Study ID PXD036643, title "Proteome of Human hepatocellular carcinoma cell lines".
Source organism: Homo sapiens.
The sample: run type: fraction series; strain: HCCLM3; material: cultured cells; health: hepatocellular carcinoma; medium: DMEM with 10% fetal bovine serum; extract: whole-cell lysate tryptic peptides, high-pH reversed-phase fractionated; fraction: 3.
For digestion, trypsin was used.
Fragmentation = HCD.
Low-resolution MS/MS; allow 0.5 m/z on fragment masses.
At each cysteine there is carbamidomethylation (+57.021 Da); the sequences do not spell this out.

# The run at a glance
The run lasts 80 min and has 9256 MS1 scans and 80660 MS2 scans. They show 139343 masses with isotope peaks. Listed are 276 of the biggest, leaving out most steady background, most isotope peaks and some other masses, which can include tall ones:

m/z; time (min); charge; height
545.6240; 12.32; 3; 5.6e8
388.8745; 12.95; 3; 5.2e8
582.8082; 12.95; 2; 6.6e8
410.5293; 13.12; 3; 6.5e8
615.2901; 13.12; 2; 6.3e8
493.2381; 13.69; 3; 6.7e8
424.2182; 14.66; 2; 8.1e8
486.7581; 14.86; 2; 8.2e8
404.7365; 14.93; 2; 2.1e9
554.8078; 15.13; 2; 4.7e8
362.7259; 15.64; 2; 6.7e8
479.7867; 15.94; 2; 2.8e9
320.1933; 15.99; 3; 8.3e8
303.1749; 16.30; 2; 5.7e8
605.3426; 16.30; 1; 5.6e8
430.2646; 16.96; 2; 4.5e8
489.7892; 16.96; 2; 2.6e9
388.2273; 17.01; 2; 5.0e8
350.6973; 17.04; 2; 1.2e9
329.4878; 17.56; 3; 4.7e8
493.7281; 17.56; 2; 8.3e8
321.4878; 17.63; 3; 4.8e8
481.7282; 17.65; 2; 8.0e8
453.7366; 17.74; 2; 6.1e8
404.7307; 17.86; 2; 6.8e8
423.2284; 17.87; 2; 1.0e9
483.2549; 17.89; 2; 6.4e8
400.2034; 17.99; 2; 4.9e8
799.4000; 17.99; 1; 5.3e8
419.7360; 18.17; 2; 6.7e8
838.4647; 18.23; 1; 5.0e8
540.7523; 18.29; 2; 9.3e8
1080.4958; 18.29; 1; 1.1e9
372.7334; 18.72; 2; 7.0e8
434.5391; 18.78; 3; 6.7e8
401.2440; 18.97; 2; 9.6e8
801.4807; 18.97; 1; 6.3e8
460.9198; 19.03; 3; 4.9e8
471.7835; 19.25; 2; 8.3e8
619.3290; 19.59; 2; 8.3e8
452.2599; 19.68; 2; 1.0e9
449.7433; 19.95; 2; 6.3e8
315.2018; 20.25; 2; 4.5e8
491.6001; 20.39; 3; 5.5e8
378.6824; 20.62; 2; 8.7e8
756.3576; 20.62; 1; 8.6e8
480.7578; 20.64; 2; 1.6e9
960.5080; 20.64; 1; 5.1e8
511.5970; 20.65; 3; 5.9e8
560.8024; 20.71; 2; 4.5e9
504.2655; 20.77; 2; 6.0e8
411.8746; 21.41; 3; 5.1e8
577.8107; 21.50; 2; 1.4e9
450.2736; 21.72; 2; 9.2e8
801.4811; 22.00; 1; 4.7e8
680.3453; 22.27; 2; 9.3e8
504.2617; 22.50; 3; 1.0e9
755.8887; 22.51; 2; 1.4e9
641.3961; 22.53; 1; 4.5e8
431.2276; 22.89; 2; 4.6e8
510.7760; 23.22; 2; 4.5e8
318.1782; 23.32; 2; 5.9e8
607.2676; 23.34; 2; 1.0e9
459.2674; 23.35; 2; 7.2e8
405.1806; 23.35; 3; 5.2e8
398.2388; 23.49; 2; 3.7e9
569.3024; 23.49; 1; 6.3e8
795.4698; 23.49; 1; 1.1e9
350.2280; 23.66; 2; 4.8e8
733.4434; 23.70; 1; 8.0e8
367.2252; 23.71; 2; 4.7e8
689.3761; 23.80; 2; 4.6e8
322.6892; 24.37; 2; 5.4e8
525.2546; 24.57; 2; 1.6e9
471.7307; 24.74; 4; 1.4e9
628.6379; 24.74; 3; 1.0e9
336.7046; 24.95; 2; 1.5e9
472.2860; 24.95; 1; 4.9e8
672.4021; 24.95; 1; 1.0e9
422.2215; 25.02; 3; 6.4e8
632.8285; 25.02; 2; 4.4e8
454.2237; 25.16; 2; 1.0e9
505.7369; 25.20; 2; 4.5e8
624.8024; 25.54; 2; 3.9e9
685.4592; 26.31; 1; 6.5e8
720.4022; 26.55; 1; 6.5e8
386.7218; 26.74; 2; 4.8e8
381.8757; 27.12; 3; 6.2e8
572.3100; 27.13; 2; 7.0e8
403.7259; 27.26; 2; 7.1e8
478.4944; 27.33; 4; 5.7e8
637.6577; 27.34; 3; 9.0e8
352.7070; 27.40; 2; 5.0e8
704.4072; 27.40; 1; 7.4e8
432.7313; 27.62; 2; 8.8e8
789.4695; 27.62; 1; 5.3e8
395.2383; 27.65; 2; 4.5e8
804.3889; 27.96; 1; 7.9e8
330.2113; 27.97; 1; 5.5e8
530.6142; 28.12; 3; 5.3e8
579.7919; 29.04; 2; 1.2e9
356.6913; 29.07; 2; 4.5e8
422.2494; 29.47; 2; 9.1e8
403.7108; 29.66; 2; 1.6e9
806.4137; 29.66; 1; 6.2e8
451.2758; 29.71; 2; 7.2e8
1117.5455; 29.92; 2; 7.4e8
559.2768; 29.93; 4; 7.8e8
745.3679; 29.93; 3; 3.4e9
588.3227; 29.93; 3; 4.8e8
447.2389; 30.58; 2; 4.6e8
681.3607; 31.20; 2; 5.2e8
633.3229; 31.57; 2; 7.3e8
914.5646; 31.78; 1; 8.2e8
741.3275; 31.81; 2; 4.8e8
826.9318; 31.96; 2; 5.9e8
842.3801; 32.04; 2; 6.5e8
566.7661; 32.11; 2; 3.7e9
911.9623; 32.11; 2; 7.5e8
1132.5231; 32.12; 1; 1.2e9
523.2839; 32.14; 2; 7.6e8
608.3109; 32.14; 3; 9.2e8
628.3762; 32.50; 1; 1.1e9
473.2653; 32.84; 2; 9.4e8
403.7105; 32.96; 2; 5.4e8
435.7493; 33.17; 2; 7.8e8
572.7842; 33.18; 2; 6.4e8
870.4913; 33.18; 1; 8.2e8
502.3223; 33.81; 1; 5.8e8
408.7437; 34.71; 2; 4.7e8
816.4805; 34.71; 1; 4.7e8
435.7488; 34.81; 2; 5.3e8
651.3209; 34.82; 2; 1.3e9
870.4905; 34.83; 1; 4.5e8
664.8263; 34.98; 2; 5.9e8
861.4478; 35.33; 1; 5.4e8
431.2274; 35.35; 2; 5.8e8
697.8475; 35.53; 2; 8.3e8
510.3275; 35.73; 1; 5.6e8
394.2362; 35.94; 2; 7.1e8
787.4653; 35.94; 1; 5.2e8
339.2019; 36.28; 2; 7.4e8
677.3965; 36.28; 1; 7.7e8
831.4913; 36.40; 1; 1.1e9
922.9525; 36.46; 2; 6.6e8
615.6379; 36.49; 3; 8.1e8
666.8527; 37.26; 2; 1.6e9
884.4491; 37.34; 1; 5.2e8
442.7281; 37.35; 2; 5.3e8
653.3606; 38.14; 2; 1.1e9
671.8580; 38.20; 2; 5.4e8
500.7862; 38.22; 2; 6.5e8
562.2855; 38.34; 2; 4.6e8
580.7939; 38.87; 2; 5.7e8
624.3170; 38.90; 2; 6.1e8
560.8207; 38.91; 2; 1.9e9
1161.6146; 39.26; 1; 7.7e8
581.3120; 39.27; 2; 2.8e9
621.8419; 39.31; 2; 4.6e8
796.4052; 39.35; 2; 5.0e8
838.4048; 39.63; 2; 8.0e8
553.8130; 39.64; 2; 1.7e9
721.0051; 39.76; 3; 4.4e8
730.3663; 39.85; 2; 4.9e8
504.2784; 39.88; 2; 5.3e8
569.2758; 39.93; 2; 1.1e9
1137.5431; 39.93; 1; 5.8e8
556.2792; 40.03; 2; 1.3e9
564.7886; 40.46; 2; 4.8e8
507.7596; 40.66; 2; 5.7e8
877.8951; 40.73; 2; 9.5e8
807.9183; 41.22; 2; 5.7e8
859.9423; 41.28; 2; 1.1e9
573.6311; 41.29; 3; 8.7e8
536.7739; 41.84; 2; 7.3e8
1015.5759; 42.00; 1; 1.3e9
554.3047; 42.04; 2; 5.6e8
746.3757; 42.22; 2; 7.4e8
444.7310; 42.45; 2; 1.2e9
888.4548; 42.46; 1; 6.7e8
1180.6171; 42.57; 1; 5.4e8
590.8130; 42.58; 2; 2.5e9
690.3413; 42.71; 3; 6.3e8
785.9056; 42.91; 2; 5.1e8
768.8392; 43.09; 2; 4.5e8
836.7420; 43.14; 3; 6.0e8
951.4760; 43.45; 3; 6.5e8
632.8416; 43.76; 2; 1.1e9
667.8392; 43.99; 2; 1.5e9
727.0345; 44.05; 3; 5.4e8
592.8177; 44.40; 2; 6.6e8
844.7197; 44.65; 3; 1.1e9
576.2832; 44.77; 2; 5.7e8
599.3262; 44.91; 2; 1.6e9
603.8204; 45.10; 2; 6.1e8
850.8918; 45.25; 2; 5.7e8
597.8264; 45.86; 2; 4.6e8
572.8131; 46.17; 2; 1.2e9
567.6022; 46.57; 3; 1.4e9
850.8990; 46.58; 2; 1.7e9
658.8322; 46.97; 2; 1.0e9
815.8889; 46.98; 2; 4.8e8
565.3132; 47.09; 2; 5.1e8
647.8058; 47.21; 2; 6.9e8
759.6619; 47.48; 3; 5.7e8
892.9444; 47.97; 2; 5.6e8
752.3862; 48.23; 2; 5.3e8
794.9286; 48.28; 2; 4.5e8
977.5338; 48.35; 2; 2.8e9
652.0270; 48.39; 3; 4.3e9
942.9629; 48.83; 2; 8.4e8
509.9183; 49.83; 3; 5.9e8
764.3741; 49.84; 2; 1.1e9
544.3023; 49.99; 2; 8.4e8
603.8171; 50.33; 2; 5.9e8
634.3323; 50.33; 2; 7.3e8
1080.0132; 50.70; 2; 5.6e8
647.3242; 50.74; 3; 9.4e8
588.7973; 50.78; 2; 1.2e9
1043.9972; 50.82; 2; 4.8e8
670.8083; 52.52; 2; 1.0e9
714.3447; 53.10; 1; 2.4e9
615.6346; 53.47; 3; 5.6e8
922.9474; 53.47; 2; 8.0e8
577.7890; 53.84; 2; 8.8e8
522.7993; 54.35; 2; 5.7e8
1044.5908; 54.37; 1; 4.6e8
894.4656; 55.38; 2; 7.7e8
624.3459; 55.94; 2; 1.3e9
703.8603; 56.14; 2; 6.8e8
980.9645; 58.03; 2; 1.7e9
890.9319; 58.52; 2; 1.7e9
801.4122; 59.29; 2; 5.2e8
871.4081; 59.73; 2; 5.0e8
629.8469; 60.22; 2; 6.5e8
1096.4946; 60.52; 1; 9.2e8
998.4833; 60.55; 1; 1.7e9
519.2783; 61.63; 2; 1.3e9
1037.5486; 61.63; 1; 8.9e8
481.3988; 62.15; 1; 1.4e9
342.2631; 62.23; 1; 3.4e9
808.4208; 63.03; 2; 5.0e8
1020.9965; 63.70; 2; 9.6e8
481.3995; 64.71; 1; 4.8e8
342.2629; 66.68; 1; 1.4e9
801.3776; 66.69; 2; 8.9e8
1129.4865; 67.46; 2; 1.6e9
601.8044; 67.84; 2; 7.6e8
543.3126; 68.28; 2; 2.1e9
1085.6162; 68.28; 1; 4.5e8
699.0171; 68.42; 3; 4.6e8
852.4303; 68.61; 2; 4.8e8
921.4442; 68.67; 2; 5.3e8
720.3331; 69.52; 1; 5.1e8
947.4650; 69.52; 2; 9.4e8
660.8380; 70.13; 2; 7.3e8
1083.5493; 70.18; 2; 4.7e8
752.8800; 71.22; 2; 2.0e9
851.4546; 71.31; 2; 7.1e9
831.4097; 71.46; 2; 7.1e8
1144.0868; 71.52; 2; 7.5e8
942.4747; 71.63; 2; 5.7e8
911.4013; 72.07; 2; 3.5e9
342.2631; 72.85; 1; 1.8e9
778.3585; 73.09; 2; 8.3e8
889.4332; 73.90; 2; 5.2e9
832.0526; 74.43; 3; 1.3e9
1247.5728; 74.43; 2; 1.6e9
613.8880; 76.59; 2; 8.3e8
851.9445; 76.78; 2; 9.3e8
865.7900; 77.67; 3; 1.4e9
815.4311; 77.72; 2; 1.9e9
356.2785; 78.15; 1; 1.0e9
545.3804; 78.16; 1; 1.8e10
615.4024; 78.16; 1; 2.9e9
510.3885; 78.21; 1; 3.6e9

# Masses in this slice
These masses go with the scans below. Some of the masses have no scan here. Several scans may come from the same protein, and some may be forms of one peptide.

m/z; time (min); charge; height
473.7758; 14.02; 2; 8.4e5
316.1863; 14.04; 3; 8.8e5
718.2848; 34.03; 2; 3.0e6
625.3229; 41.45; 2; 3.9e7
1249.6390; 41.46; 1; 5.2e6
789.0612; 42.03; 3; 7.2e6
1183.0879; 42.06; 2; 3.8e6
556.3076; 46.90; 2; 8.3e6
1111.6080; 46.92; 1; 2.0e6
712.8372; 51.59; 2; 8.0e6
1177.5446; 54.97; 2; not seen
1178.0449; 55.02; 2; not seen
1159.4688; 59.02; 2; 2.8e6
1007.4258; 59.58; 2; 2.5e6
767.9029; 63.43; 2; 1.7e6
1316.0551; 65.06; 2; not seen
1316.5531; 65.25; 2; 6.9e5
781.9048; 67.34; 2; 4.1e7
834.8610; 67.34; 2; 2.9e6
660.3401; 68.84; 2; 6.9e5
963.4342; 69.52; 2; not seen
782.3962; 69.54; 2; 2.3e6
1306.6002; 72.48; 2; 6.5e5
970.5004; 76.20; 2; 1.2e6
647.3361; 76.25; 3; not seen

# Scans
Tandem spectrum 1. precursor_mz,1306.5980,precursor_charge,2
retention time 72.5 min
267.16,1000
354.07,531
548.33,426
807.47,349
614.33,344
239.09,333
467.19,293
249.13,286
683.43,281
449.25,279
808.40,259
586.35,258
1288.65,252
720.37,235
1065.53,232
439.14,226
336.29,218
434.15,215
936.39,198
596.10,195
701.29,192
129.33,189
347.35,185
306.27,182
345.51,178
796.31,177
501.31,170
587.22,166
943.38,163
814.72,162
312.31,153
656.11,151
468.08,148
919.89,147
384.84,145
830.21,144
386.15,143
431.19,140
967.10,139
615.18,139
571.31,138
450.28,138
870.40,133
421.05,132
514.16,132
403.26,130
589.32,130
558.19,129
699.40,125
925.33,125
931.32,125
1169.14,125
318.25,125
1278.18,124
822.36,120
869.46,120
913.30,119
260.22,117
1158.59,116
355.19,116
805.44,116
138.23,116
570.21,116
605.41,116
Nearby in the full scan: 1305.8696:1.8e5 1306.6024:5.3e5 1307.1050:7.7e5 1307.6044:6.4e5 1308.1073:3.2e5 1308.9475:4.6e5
Peptide candidates:
- HESLFSLETNFLEEESGDNSSLK | very strong, 99%
Source protein: U3 small nucleolar RNA-associated protein 25 homolog (UTP25, Q68CQ4)
Peak labels: a2 (239.09), b2-H2O (249.13), y2 (260.22), b2 (267.16), b3-H2O (336.29), y3 (347.35), b3 (354.07), b3 13C (355.19), y4 (434.15), a4 (439.14), b4-H2O (449.25), b4 (467.19), y5 (548.33), a5 (586.35), b5 (614.33), b5 13C (615.18), b6-H2O (683.43), b6 (701.29), y7 (720.37), b7-H2O (796.31), y8 (807.47), b8-H2O (925.33), y9 (936.39), b8 (943.38), y10 (1065.53), b10 (1158.59), b11-NH3 (1288.65)

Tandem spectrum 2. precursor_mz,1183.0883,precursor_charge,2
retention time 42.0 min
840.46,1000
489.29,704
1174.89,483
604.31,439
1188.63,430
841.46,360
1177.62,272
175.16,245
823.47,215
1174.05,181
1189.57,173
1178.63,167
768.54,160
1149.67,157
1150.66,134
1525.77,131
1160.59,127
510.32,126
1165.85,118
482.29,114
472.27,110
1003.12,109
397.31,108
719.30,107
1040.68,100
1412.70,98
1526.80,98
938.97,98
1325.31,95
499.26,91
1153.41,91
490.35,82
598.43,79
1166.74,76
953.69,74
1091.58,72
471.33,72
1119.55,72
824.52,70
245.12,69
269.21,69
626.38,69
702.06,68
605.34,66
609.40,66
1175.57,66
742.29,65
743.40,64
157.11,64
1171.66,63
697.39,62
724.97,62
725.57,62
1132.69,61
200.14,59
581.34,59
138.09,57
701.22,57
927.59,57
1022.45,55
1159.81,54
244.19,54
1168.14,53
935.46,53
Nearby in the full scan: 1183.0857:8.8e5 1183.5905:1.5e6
Peptide candidates:
- REQIVVDLSHPGVSEDDQVSR | very strong, 99%
Source protein: UDP-glucose 6-dehydrogenase (UGDH, O60701)
Peak labels: y1-H2O (157.11), y1 (175.16), y2-H2O (244.19), y2-NH3 (245.12), b2-NH3 (269.21), b3-NH3 (397.31), y4-H2O (471.33), y4-NH3 (472.27), y4 (489.29), y4 13C (490.35), a4 (499.26), b4-NH3 (510.32), a5 (598.43), y5 (604.31), y5 13C (605.34), b5-NH3 (609.40), b5 (626.38), a6 (697.39), y6 (719.30), b6 (725.57), b7-NH3 (823.47), b7-NH3 13C (824.52), b7 (840.46), b7 13C (841.46), y8 (935.46), b17++ (938.97), b8 (953.69), b18++ (1003.12), b9-H2O (1022.45), b9 or y19++ (1040.68), y10 (1091.58), a10 (1149.67), b10-NH3 (1160.59), y11-NH3 (1171.66), precursor-H2O++ (1174.05), b10 (1177.62), b10 13C (1178.63), y11 (1188.63), y11 13C (1189.57), y13 (1412.70), y14 (1525.77), y14 13C (1526.80)

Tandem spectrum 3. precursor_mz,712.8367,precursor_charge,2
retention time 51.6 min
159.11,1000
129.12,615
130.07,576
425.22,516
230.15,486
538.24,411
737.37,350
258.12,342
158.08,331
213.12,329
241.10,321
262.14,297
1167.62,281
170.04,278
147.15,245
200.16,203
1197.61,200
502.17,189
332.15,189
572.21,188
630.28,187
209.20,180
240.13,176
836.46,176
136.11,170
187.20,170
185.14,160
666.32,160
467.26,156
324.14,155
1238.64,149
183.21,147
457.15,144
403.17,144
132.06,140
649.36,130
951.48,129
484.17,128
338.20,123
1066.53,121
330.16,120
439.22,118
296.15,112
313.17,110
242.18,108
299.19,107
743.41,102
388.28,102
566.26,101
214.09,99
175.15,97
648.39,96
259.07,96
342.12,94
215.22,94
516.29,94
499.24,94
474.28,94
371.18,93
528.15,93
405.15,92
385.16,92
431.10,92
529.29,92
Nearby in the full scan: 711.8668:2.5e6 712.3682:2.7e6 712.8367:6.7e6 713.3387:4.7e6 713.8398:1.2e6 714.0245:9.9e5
Peptide candidates:
- WATDDVAQIYDK | very strong, 99%
Source protein: CCR4-NOT transcription complex subunit 1 (CNOT1, A5YKK6)
Peak labels: y1-H2O (129.12), imm. Y (136.11), y1 (147.15), a2 (230.15), b2-H2O (240.13), b2 (258.12), y2 (262.14), y3 (425.22), b4 (474.28), y4 (538.24), y5-NH3 (649.36), y5 (666.32), y6 (737.37), y7 (836.46), y8 (951.48), y9 (1066.53), y10 (1167.62), y11 (1238.64)

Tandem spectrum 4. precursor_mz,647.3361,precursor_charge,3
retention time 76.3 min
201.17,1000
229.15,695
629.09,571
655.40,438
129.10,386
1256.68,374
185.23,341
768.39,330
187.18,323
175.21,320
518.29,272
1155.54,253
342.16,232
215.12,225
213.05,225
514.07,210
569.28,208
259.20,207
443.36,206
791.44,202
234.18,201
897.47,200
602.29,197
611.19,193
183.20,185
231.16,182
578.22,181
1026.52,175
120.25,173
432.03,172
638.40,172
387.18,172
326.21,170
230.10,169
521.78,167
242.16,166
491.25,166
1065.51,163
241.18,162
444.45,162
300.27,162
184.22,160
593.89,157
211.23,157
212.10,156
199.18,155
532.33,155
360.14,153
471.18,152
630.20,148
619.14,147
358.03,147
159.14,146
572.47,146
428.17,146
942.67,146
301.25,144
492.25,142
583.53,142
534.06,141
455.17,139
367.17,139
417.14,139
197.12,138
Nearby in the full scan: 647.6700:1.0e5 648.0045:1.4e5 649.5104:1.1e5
Peptide candidates:
- DLLQTLTEEELHTLER | very strong, 99%
Source protein: Lateral signaling target protein 2 homolog (ZFYVE28, Q9HCC9)
Peak labels: y1 (175.21), a2 (201.17), b2 (229.15), b3 (342.16), y3 (417.14), y12+++ (491.25), y8++ (514.07), y4 (518.29), y9-H2O++ (569.28), y10++ (629.09), y5 (655.40), y6 (768.39), y7 (897.47), y8 (1026.52), y9 (1155.54), y10 (1256.68)

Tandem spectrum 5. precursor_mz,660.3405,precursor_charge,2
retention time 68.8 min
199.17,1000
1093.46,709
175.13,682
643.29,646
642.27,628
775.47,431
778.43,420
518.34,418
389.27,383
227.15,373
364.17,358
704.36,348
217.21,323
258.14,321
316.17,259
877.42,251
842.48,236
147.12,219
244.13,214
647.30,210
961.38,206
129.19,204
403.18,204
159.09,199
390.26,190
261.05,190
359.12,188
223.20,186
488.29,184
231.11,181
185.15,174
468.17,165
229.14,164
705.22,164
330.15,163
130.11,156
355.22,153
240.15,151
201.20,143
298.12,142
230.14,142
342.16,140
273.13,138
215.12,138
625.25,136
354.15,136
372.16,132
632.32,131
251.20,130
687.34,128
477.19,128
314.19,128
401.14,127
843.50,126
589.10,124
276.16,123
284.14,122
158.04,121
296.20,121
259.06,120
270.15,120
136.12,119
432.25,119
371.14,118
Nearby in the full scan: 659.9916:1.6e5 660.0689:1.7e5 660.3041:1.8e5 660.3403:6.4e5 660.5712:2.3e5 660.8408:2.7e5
Peptide candidates:
- LLSEVMEELEK | very strong, 99%
Source protein: Intraflagellar transport protein 57 homolog (IFT57, Q9NWB7)
Peak labels: y1-H2O (129.19), y1 (147.12), a2 (199.17), b2 (227.15), y2-H2O (258.14), y2 (276.16), b3-H2O (296.20), b3 (314.19), y3-NH3 (372.16), y3 (389.27), y4 (518.34), y5 (647.30), y6 (778.43), y7 (877.42), y9 (1093.46)

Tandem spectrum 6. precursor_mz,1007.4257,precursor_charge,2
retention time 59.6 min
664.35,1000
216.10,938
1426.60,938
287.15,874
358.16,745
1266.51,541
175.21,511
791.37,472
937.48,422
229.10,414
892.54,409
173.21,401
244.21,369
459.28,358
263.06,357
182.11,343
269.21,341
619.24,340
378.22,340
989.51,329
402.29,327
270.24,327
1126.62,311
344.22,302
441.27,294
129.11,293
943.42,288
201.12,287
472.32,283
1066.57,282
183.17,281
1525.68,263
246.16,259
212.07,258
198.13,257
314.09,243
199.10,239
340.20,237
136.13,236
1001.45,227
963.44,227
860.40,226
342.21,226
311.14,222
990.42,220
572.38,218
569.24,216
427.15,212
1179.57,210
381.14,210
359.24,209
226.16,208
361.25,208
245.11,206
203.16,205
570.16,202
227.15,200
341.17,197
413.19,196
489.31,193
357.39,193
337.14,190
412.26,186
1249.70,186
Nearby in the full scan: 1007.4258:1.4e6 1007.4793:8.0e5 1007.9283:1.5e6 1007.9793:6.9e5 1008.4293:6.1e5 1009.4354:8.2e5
Peptide candidates:
- NTAAMVCSLENRDECLM | very strong, 99%
Source protein: Ribonucleoside-diphosphate reductase large subunit (RRM1, P23921)
Peak labels: b2-H2O (198.13), b2 (216.10), y2-NH3 (246.16), y2 (263.06), b3-H2O (269.21), b3 (287.15), b4-H2O (340.20), b4 (358.16), b4 13C (359.24), b5-NH3 (472.32), b5 (489.31), y7 (937.48), y8 (1066.57), y9 (1179.57), y10 (1266.51), y11 (1426.60), y12 (1525.68)

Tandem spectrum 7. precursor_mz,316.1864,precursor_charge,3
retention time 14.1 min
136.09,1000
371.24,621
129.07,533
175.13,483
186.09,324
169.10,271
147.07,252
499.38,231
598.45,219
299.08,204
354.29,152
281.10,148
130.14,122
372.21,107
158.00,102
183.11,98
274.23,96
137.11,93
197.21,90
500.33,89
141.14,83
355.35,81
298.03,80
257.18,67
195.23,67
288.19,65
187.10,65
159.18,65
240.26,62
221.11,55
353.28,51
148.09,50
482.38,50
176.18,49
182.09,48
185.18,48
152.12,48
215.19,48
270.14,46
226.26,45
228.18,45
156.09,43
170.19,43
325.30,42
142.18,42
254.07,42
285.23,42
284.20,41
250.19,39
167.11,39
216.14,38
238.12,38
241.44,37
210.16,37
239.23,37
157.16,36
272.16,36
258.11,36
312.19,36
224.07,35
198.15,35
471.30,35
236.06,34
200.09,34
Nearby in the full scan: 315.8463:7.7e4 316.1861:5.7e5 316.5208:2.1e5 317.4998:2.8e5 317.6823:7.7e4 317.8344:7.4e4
Peptide candidates:
- YGQVKPVR | very strong, 99%
Source protein: Lateral signaling target protein 2 homolog (ZFYVE28, Q9HCC9)
Peak labels: imm. Y (136.09), y1 (175.13), y3++ (186.09), b2 (221.11), y4++ (250.19), y2 (274.23), y3-H2O (353.28), y3-NH3 (354.29), y3 (371.24), y3 13C (372.21), y4 (499.38), y4 13C (500.33), y5 (598.45)

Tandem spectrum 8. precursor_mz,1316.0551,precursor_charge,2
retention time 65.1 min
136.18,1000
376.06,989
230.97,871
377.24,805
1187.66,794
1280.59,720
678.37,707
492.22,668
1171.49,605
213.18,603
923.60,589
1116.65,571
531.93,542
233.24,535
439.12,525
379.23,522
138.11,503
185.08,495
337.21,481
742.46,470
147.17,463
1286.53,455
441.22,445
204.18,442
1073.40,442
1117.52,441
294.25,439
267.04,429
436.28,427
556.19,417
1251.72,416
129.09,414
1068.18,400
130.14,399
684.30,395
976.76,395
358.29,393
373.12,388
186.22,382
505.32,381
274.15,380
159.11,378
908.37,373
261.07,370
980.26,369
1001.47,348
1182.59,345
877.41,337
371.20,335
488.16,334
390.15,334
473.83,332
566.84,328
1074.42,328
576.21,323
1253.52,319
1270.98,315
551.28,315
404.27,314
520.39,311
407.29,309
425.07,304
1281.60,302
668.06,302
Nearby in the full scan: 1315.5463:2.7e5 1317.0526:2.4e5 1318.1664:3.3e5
Peptide candidates:
- DPYEACDGAHAVVICTEWDM[+15.9949]FK with an M+1 precursor | very strong, 98%
Source protein: UDP-glucose 6-dehydrogenase (UGDH, O60701)
Peak labels: imm. Y (136.18), y1 (147.17), imm. W (159.11), a2 (185.08), b2 (213.18), y2 (294.25), b3-H2O (358.29), b3 (376.06), y3 (441.22), b4 (505.32), y4 (556.19), b5 (576.21), y5 (742.46), b8 (908.37), b10 (1116.65), b10 13C (1117.52), b11 (1187.66), b12 (1286.53)

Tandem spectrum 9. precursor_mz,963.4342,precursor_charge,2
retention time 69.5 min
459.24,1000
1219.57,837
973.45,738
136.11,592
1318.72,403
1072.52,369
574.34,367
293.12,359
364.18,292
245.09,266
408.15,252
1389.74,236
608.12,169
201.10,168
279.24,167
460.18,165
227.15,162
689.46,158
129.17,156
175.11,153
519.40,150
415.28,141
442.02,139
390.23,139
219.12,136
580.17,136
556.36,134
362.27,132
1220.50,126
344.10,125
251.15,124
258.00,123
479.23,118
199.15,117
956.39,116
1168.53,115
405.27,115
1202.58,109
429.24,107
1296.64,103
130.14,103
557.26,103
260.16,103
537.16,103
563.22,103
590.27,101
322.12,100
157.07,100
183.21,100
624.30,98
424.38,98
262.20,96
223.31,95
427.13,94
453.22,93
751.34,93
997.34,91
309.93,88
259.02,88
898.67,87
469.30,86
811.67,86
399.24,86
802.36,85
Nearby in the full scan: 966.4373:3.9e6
Peptide candidates:
- EDYEAVFVGNIDDHFR | very strong, 99%
Source protein: U3 small nucleolar RNA-associated protein 25 homolog (UTP25, Q68CQ4)
Peak labels: imm. Y (136.11), y1-H2O (157.07), y1 (175.11), b2-H2O (227.15), b2 (245.09), y2 (322.12), b3-H2O (390.23), b3 (408.15), y3 (459.24), y3 13C (460.18), b4 (537.16), y4 (574.34), a5 (580.17), b5-H2O (590.27), b5 (608.12), y6 (802.36), y8-NH3 (956.39), y8 (973.45), y9 (1072.52), y10-NH3 (1202.58), y10 (1219.57), y10 13C (1220.50), y11 (1318.72), y12 (1389.74)

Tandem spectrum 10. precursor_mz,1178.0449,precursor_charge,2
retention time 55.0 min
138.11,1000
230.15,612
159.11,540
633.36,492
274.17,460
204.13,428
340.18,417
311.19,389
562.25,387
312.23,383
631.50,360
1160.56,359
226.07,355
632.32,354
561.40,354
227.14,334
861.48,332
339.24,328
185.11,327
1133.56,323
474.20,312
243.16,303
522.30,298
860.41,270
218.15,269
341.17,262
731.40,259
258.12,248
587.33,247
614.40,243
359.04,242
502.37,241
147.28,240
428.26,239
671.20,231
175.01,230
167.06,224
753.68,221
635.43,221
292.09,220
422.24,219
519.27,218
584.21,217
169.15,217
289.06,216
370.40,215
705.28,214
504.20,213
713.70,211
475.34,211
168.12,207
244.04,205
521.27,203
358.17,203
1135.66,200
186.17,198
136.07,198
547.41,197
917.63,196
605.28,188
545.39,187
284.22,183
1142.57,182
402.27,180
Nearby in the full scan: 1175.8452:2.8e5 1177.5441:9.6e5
Peptide candidates:
- SAALEDCALCQETLSSSELAAK with an M+1 precursor | strong, 90%
Source protein: Lateral signaling target protein 2 homolog (ZFYVE28, Q9HCC9)
Peak labels: y1 (147.28), b2 (159.11), y2 (218.15), b3 (230.15), y3 (289.06), y4 (402.27), b6 (587.33), y7 (705.28), y11 (1135.66)

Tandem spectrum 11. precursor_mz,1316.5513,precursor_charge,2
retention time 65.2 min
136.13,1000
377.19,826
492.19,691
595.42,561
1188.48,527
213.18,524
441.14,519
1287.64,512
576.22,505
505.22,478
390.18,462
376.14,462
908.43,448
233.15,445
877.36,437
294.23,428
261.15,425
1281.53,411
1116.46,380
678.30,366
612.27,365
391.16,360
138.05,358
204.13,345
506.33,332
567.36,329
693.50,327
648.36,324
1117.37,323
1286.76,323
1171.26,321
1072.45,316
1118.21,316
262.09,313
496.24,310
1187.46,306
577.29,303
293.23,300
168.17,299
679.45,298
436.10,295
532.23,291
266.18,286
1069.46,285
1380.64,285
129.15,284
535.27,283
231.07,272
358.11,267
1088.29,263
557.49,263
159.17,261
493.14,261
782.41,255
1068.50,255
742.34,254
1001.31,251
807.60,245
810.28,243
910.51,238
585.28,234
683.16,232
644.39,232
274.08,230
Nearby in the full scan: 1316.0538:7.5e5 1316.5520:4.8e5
Peptide candidates:
- DPYEACDGAHAVVICTEWDM[+15.9949]FK with an M+2 precursor | very strong, 99%
Source protein: UDP-glucose 6-dehydrogenase (UGDH, O60701)
Peak labels: y1-H2O (129.15), imm. Y (136.13), imm. W (159.17), b2 (213.18), y2 (294.23), b3-H2O (358.11), b3 (376.14), y3 (441.14), b4 (505.22), b5 (576.22), b13++ (693.50), y5 (742.34), b8 (908.43), b10 (1116.46), b10 13C (1117.37), b11 (1187.46)

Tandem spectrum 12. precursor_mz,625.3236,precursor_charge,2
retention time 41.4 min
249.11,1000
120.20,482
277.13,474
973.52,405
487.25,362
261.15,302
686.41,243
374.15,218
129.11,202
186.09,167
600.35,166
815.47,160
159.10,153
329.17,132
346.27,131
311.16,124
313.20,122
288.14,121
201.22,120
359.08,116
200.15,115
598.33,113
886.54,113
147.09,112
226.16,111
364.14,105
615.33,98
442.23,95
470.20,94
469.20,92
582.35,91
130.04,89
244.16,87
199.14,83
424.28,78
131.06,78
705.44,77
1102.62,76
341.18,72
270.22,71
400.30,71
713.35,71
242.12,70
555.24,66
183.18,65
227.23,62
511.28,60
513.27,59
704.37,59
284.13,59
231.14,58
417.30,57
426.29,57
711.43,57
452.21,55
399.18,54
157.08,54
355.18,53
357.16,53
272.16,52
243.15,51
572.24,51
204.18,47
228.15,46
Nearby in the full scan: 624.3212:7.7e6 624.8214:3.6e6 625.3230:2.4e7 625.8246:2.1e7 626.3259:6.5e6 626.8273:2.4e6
Peptide candidates:
- FESAEAQLLNK | very strong, 99%
Source protein: Ribonucleoside-diphosphate reductase large subunit (RRM1, P23921)
Peak labels: y1-H2O (129.11), y1 (147.09), y2-NH3 (244.16), a2 (249.11), y2 (261.15), b2 (277.13), b3-H2O (346.27), y3-NH3 (357.16), b3 (364.14), y3 (374.15), y7-H2O++ (399.18), b4-H2O (417.30), y4-NH3 (470.20), y4 (487.25), y5-NH3 (598.33), y5 (615.33), y6 (686.41), y7 (815.47), y8 (886.54), y9 (973.52), y10 (1102.62)

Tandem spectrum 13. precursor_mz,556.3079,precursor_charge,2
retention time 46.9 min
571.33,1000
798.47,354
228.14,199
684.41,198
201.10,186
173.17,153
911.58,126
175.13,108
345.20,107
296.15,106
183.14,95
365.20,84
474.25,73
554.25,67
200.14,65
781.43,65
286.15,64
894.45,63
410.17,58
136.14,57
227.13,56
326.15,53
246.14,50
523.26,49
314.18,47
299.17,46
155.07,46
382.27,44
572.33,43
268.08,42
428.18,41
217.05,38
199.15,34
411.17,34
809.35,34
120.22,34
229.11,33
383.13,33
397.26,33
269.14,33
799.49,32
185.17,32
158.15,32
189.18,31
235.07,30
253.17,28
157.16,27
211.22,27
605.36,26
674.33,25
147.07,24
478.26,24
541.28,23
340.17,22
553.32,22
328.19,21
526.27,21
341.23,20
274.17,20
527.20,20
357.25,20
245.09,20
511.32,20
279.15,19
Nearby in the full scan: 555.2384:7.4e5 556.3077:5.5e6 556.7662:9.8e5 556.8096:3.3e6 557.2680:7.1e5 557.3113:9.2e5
Peptide candidates:
- EALNLPEVAR | very strong, 99%
Source protein: UDP-glucose 6-dehydrogenase (UGDH, O60701)
Peak labels: y1-H2O (157.16), y1-NH3 (158.15), a2 (173.17), y1 (175.13), b2-H2O (183.14), b2 (201.10), y2-H2O (228.14), y2 (246.14), b3-H2O (296.15), b3 (314.18), y3-NH3 (328.19), y3 (345.20), b4-H2O (410.17), b4 (428.18), y4 (474.25), b5-H2O (523.26), b5 (541.28), y5-H2O (553.32), y5 (571.33), y5 13C (572.33), y6 (684.41), y7-NH3 (781.43), y7 (798.47), y7 13C (799.49), y8 (911.58)

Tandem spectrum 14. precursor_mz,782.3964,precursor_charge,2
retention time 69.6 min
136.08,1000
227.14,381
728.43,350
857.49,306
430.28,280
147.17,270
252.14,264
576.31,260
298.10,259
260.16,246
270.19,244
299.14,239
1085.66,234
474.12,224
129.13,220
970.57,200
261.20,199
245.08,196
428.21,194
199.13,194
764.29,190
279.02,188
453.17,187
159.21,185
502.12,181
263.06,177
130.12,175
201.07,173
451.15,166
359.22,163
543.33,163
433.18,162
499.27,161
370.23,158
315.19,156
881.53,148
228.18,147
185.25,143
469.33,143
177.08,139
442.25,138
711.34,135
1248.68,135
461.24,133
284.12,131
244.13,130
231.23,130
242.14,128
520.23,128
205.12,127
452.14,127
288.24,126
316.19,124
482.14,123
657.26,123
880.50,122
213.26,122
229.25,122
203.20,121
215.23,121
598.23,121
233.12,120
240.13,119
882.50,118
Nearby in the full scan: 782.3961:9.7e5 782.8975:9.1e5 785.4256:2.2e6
Peptide candidates:
- EN[+0.9840]AYDLEANLAVLK | strong, 90%
Source protein: Eukaryotic translation initiation factor 3 subunit K (EIF3K, Q9UBQ5)
Peak labels: y1-H2O (129.13), imm. Y (136.08), y1 (147.17), b2-H2O (227.14), y2-H2O (242.14), b2 (245.08), y2 (260.16), b3-H2O (298.10), y3 (359.22), y4 (430.28), a4 (451.15), b4-H2O (461.24), y5 (543.33), y7 (728.43), y8 (857.49), y9 (970.57), y10 (1085.66), y11 (1248.68)

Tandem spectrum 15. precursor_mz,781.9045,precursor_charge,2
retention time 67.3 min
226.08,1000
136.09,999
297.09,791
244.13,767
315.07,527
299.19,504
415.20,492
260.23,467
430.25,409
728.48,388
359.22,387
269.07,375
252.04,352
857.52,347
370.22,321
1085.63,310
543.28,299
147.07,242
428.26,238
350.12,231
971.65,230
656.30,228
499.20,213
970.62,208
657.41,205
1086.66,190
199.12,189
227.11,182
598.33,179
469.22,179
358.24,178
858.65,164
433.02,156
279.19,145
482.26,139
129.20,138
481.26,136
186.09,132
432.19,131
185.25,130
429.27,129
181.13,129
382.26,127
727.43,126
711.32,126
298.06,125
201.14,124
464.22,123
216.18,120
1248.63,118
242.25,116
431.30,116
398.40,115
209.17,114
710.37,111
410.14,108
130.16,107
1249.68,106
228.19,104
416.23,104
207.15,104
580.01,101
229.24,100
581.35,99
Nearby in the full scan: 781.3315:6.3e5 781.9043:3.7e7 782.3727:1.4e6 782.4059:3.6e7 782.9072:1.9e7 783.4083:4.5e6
Against scan 14, this peptide measures about 0.98 Da lighter. The peaks in common include that scan's y2, y3, y4, y7, y8, y9, y10 and y11.
Peptide candidates:
- ENAYDLEANLAVLK | very strong, 99%
Source protein: Eukaryotic translation initiation factor 3 subunit K (EIF3K, Q9UBQ5)
Peak labels: y1-H2O (129.20), imm. Y (136.09), y1 (147.07), a2 (216.18), b2-H2O (226.08), y2-H2O (242.25), b2 (244.13), y2 (260.23), b3-H2O (297.09), b3 (315.07), y3 (359.22), y4 (430.25), y4 13C (431.30), y5 or y10++ (543.28), y6 (657.41), y7 (728.48), y8 (857.52), y8 13C (858.65), y9 (970.62), y10 (1085.63), y10 13C (1086.66), y11 (1248.63), y11 13C (1249.68)

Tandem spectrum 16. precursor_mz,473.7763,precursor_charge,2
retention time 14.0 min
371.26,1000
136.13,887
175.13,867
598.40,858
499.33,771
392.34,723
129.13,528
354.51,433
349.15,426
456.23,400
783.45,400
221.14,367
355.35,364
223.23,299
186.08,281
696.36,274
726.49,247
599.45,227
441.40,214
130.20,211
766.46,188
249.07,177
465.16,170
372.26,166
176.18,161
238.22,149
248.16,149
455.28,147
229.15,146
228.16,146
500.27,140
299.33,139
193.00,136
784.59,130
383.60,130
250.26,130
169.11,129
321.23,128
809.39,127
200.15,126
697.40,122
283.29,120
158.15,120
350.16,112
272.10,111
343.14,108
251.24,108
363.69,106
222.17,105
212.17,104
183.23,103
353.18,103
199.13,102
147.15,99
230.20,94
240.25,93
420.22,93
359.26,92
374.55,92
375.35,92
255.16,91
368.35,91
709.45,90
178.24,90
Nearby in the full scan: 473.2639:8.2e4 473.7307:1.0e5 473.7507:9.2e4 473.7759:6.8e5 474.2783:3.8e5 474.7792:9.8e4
The same neutral mass as scan 7, at another charge and at about the same time. Shared peaks include scan 7's b2, y1, y3, y4 and y5.
Peptide candidates:
- YGQVKPVR | very strong, 99%
Source protein: Lateral signaling target protein 2 homolog (ZFYVE28, Q9HCC9)
Peak labels: y1 (175.13), b2 (221.14), a3 (321.23), b3 (349.15), b3 13C (350.16), y3 (371.26), y3 13C (372.26), y7++ (392.34), y4 (499.33), y4 13C (500.27), y5 (598.40), y5 13C (599.45), y6-NH3 (709.45), y6 (726.49), y7-NH3 (766.46), y7 (783.45), y7 13C (784.59)

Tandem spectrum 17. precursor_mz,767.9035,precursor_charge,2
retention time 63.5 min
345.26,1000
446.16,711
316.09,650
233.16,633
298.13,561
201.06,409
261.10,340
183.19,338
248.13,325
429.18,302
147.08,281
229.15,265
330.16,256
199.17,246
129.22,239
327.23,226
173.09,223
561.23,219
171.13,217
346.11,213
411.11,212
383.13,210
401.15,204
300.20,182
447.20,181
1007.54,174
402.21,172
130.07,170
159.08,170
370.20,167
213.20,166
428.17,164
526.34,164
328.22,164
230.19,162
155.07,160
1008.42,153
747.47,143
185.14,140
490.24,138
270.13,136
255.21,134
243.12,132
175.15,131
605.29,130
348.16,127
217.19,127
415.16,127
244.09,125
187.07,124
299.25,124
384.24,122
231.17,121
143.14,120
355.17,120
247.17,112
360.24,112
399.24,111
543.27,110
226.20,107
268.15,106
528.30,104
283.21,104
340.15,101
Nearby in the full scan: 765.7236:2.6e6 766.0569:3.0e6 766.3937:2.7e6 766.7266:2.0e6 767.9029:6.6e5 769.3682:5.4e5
Peptide candidates:
- EADLVFISVN[+0.9840]TPTK | very strong, 98%
Source protein: UDP-glucose 6-dehydrogenase (UGDH, O60701)
Peak labels: y1 (147.08), a2 (173.09), b2 (201.06), y2 (248.13), b3-H2O (298.13), b3 (316.09), y3 (345.26), a4 (401.15), b4-H2O (411.11), b4 (429.18), y4 (446.16), y4 13C (447.20), b5 (528.30), y5-H2O (543.27), y5 (561.23), y7 (747.47), y9 (1007.54)

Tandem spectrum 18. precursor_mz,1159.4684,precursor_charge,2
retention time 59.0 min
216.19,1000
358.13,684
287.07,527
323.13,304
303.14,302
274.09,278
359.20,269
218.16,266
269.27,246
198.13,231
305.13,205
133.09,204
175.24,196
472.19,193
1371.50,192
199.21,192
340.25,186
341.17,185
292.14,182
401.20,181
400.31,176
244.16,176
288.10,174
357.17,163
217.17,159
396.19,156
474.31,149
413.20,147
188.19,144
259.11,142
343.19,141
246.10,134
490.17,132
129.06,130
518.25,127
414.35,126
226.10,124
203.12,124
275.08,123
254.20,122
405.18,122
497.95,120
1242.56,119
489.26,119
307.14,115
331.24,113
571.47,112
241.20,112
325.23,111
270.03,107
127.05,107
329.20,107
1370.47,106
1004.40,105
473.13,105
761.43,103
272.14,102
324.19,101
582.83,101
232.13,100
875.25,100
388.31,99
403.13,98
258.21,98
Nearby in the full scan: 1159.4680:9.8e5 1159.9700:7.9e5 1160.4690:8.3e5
Compared with scan 6, this peptide measures about 304.09 Da heavier. Recurring here: that scan's b2, b3, b4 and b5. Shifted by that mass: that scan's y8 to 1370.47 (y11 here).
Peptide candidates:
- NTAAMVCSLENRDECLMCGS | strong, 90%
Source protein: Ribonucleoside-diphosphate reductase large subunit (RRM1, P23921)
Peak labels: a2 (188.19), b2-H2O (198.13), b2 (216.19), a3 (259.11), b3 (287.07), y3-H2O (305.13), y3 (323.13), b4-H2O (340.25), b4 (358.13), b5-NH3 (472.19), b5 (489.26), y11 (1370.47)

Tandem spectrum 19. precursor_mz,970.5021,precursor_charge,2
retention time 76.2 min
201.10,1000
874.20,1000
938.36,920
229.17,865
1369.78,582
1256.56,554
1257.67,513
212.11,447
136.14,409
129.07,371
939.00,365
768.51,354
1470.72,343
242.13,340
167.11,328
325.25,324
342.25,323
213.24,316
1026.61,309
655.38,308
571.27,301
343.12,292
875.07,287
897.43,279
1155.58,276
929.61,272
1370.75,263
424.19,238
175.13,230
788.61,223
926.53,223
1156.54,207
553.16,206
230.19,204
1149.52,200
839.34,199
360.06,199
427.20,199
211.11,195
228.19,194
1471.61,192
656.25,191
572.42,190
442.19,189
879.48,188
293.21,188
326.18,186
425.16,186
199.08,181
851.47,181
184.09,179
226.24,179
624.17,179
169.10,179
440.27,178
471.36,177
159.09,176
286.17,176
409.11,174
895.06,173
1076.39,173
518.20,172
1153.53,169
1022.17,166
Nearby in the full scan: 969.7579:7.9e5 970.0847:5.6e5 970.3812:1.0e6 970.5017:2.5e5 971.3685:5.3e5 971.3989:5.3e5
The same neutral mass as scan 4, in a different charge state and at about the same time. Recurring here: scan 4's b3, y1, y4, y5, y6, y8, y9 and y10.
Peptide candidates:
- DLLQTLTEEELHTLER | very strong, 99%
Source protein: Lateral signaling target protein 2 homolog (ZFYVE28, Q9HCC9)
Peak labels: y1 (175.13), a2 (201.10), b2-H2O (211.11), b2 (229.17), y2-H2O (286.17), b3 (342.25), y4 (518.20), b5 (571.27), y5 (655.38), y6 (768.51), y7-H2O (879.48), y7 or b8-NH3 (897.43), y8 (1026.61), y9 (1155.58), y9 13C (1156.54), y10 (1256.56), y10 13C (1257.67), y11 (1369.78), y11 13C (1370.75), y12 (1470.72), y12 13C (1471.61)

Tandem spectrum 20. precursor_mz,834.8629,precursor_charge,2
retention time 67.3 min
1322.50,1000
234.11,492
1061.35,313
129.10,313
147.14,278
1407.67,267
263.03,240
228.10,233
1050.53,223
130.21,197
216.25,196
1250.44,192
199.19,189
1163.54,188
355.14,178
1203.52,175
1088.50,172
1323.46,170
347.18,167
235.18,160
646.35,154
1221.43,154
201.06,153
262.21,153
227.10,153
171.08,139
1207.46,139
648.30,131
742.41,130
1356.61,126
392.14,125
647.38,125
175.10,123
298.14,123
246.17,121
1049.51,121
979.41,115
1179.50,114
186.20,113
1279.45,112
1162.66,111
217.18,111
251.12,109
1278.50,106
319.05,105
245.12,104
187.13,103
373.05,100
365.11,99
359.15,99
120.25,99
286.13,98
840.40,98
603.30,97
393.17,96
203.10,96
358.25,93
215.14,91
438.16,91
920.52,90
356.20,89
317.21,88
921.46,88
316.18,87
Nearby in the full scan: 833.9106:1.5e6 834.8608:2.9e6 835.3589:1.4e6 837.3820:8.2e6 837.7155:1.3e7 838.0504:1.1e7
Peptide candidates: no confident match

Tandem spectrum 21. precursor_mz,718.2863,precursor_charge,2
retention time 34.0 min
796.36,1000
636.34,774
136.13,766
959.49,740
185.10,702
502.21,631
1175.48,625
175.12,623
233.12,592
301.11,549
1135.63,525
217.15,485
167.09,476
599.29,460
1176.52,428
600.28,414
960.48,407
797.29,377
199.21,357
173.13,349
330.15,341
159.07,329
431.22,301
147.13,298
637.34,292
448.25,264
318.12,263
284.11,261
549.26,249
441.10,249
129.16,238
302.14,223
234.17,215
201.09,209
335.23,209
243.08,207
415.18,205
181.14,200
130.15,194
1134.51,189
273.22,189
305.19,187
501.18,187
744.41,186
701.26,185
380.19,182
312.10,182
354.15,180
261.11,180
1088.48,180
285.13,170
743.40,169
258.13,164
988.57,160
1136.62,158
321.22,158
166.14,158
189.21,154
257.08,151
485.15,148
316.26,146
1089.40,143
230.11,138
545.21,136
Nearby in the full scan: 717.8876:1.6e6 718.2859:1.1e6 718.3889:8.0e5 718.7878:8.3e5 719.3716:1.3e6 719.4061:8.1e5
Peptide candidates:
- EMSEYCSTLCR | very strong, 99%
Source protein: Caspase-2 (CASP2, P42575)
Peak labels: imm. Y (136.13), y1 (175.12), a2 (233.12), b2-H2O (243.08), b2 (261.11), y2-NH3 (318.12), b3-H2O (330.15), y2 (335.23), y3-NH3 (431.22), y3 (448.25), y4 (549.26), y5 (636.34), y5 13C (637.34), y6 (796.36), y6 13C (797.29), y7 (959.49), y7 13C (960.48), y8 (1088.48), y8 13C (1089.40), y9 (1175.48), y9 13C (1176.52)

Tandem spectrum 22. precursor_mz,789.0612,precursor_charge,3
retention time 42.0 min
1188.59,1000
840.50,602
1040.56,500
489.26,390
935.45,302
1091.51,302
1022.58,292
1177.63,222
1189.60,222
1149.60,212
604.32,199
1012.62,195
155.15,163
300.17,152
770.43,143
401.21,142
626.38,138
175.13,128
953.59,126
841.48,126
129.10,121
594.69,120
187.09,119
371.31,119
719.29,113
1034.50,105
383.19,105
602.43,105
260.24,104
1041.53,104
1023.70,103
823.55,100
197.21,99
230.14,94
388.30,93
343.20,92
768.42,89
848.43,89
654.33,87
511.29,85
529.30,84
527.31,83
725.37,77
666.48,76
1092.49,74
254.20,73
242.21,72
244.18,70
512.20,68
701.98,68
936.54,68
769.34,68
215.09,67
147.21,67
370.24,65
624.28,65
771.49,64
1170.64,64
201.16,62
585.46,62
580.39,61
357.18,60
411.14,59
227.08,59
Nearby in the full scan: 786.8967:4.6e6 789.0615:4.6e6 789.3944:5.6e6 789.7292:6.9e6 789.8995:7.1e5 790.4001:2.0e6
The same neutral mass as scan 2, in a different charge state and at about the same time. The peaks in common include scan 2's b10, y1, y4, y5, y6, y8, y10 and y11.
Peptide candidates:
- REQIVVDLSHPGVSEDDQVSR | very strong, 99%
Source protein: UDP-glucose 6-dehydrogenase (UGDH, O60701)
Peak labels: a1 (129.10), y1 (175.13), y2-H2O (244.18), y3-H2O (343.20), y4 (489.26), b4 (527.31), b10-H2O++ (580.39), y11++ (594.69), y5 (604.32), b5 (626.38), y12-H2O++ (654.33), b12++ (666.48), y6 (719.29), b6 (725.37), b7 (840.50), b7 13C (841.48), y7 (848.43), y8 (935.45), b8 (953.59), a9 (1012.62), b9-H2O (1022.58), b9-H2O 13C (1023.70), y9 (1034.50), b9 or y19++ (1040.56), y10 (1091.51), y10 13C (1092.49), y11-H2O (1170.64), b10 (1177.63), y11 (1188.59), y11 13C (1189.60)

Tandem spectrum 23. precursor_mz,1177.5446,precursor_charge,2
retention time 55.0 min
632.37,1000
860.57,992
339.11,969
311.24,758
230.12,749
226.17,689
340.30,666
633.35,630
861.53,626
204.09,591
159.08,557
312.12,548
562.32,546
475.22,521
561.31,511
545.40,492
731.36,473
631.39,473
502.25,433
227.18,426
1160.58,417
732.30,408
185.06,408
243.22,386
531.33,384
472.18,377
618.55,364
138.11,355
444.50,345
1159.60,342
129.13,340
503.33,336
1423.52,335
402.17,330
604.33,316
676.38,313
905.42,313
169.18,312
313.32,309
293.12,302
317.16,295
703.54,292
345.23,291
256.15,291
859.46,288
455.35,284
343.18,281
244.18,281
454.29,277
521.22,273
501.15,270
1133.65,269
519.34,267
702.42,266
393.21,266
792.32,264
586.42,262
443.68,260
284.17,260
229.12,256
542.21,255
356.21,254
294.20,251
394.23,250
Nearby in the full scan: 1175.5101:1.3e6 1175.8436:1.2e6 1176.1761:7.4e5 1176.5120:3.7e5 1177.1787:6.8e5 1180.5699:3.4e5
Peptide candidates:
- SAALEDCALCQETLSSSELAAK | very strong, 99%
Source protein: Lateral signaling target protein 2 homolog (ZFYVE28, Q9HCC9)
Peak labels: y1-H2O (129.13), b2 (159.08), b3 (230.12), b4 (343.18), y4 (402.17), b5-H2O (454.29), b5 (472.18), y5 (531.33), y6 (618.55), y12++ (632.37), y13-H2O++ (703.54), y8 (792.32), y9 (905.42), y13 (1423.52)

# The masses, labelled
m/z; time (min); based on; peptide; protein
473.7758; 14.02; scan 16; YGQVKPVR; ZFYVE28
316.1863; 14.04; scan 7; YGQVKPVR; ZFYVE28
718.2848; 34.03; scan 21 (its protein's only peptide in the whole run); EMSEYCSTLCR; CASP2 (rests on one peptide)
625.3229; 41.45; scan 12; FESAEAQLLNK; RRM1
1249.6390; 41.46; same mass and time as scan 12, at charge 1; FESAEAQLLNK; RRM1
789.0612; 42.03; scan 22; REQIVVDLSHPGVSEDDQVSR; UGDH
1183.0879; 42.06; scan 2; REQIVVDLSHPGVSEDDQVSR; UGDH
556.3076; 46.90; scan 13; EALNLPEVAR; UGDH
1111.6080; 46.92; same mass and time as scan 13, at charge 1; EALNLPEVAR; UGDH
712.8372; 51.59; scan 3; WATDDVAQIYDK; CNOT1
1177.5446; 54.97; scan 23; SAALEDCALCQETLSSSELAAK; ZFYVE28
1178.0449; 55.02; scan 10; SAALEDCALCQETLSSSELAAK with an M+1 precursor; ZFYVE28
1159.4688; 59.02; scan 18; NTAAMVCSLENRDECLMCGS; RRM1
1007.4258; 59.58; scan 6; NTAAMVCSLENRDECLM; RRM1
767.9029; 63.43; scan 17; EADLVFISVN[+0.9840]TPTK; UGDH
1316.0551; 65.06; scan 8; DPYEACDGAHAVVICTEWDM[+15.9949]FK with an M+1 precursor; UGDH
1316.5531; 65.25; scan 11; DPYEACDGAHAVVICTEWDM[+15.9949]FK with an M+2 precursor; UGDH
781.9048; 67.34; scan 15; ENAYDLEANLAVLK; EIF3K
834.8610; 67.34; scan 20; unknown; -
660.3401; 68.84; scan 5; LLSEVMEELEK; IFT57
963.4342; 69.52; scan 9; EDYEAVFVGNIDDHFR; UTP25
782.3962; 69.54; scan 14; EN[+0.9840]AYDLEANLAVLK; EIF3K
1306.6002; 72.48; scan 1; HESLFSLETNFLEEESGDNSSLK; UTP25
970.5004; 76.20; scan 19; DLLQTLTEEELHTLER; ZFYVE28
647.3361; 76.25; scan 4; DLLQTLTEEELHTLER; ZFYVE28

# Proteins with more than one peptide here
- Scans 1 and 9: 2 peptides of U3 small nucleolar RNA-associated protein 25 homolog (UTP25, Q68CQ4). These scans cover residues 162-184 and 411-426 of its 756 residues.
- Scans 2, 8, 11, 13, 17 and 22: 4 peptides of UDP-glucose 6-dehydrogenase (UGDH, O60701). These scans cover residues 81-94, 289-298, 373-393 and 400-421 of its 494 residues.
- Scans 4, 7, 10, 16, 19 and 23: 3 peptides of Lateral signaling target protein 2 homolog (ZFYVE28, Q9HCC9). These scans cover residues 269-284, 781-802 and 860-867 of its 887 residues.
- Scans 6, 12 and 18: 3 peptides of Ribonucleoside-diphosphate reductase large subunit (RRM1, P23921). These scans cover residues 519-529 and 773-792 of its 792 residues.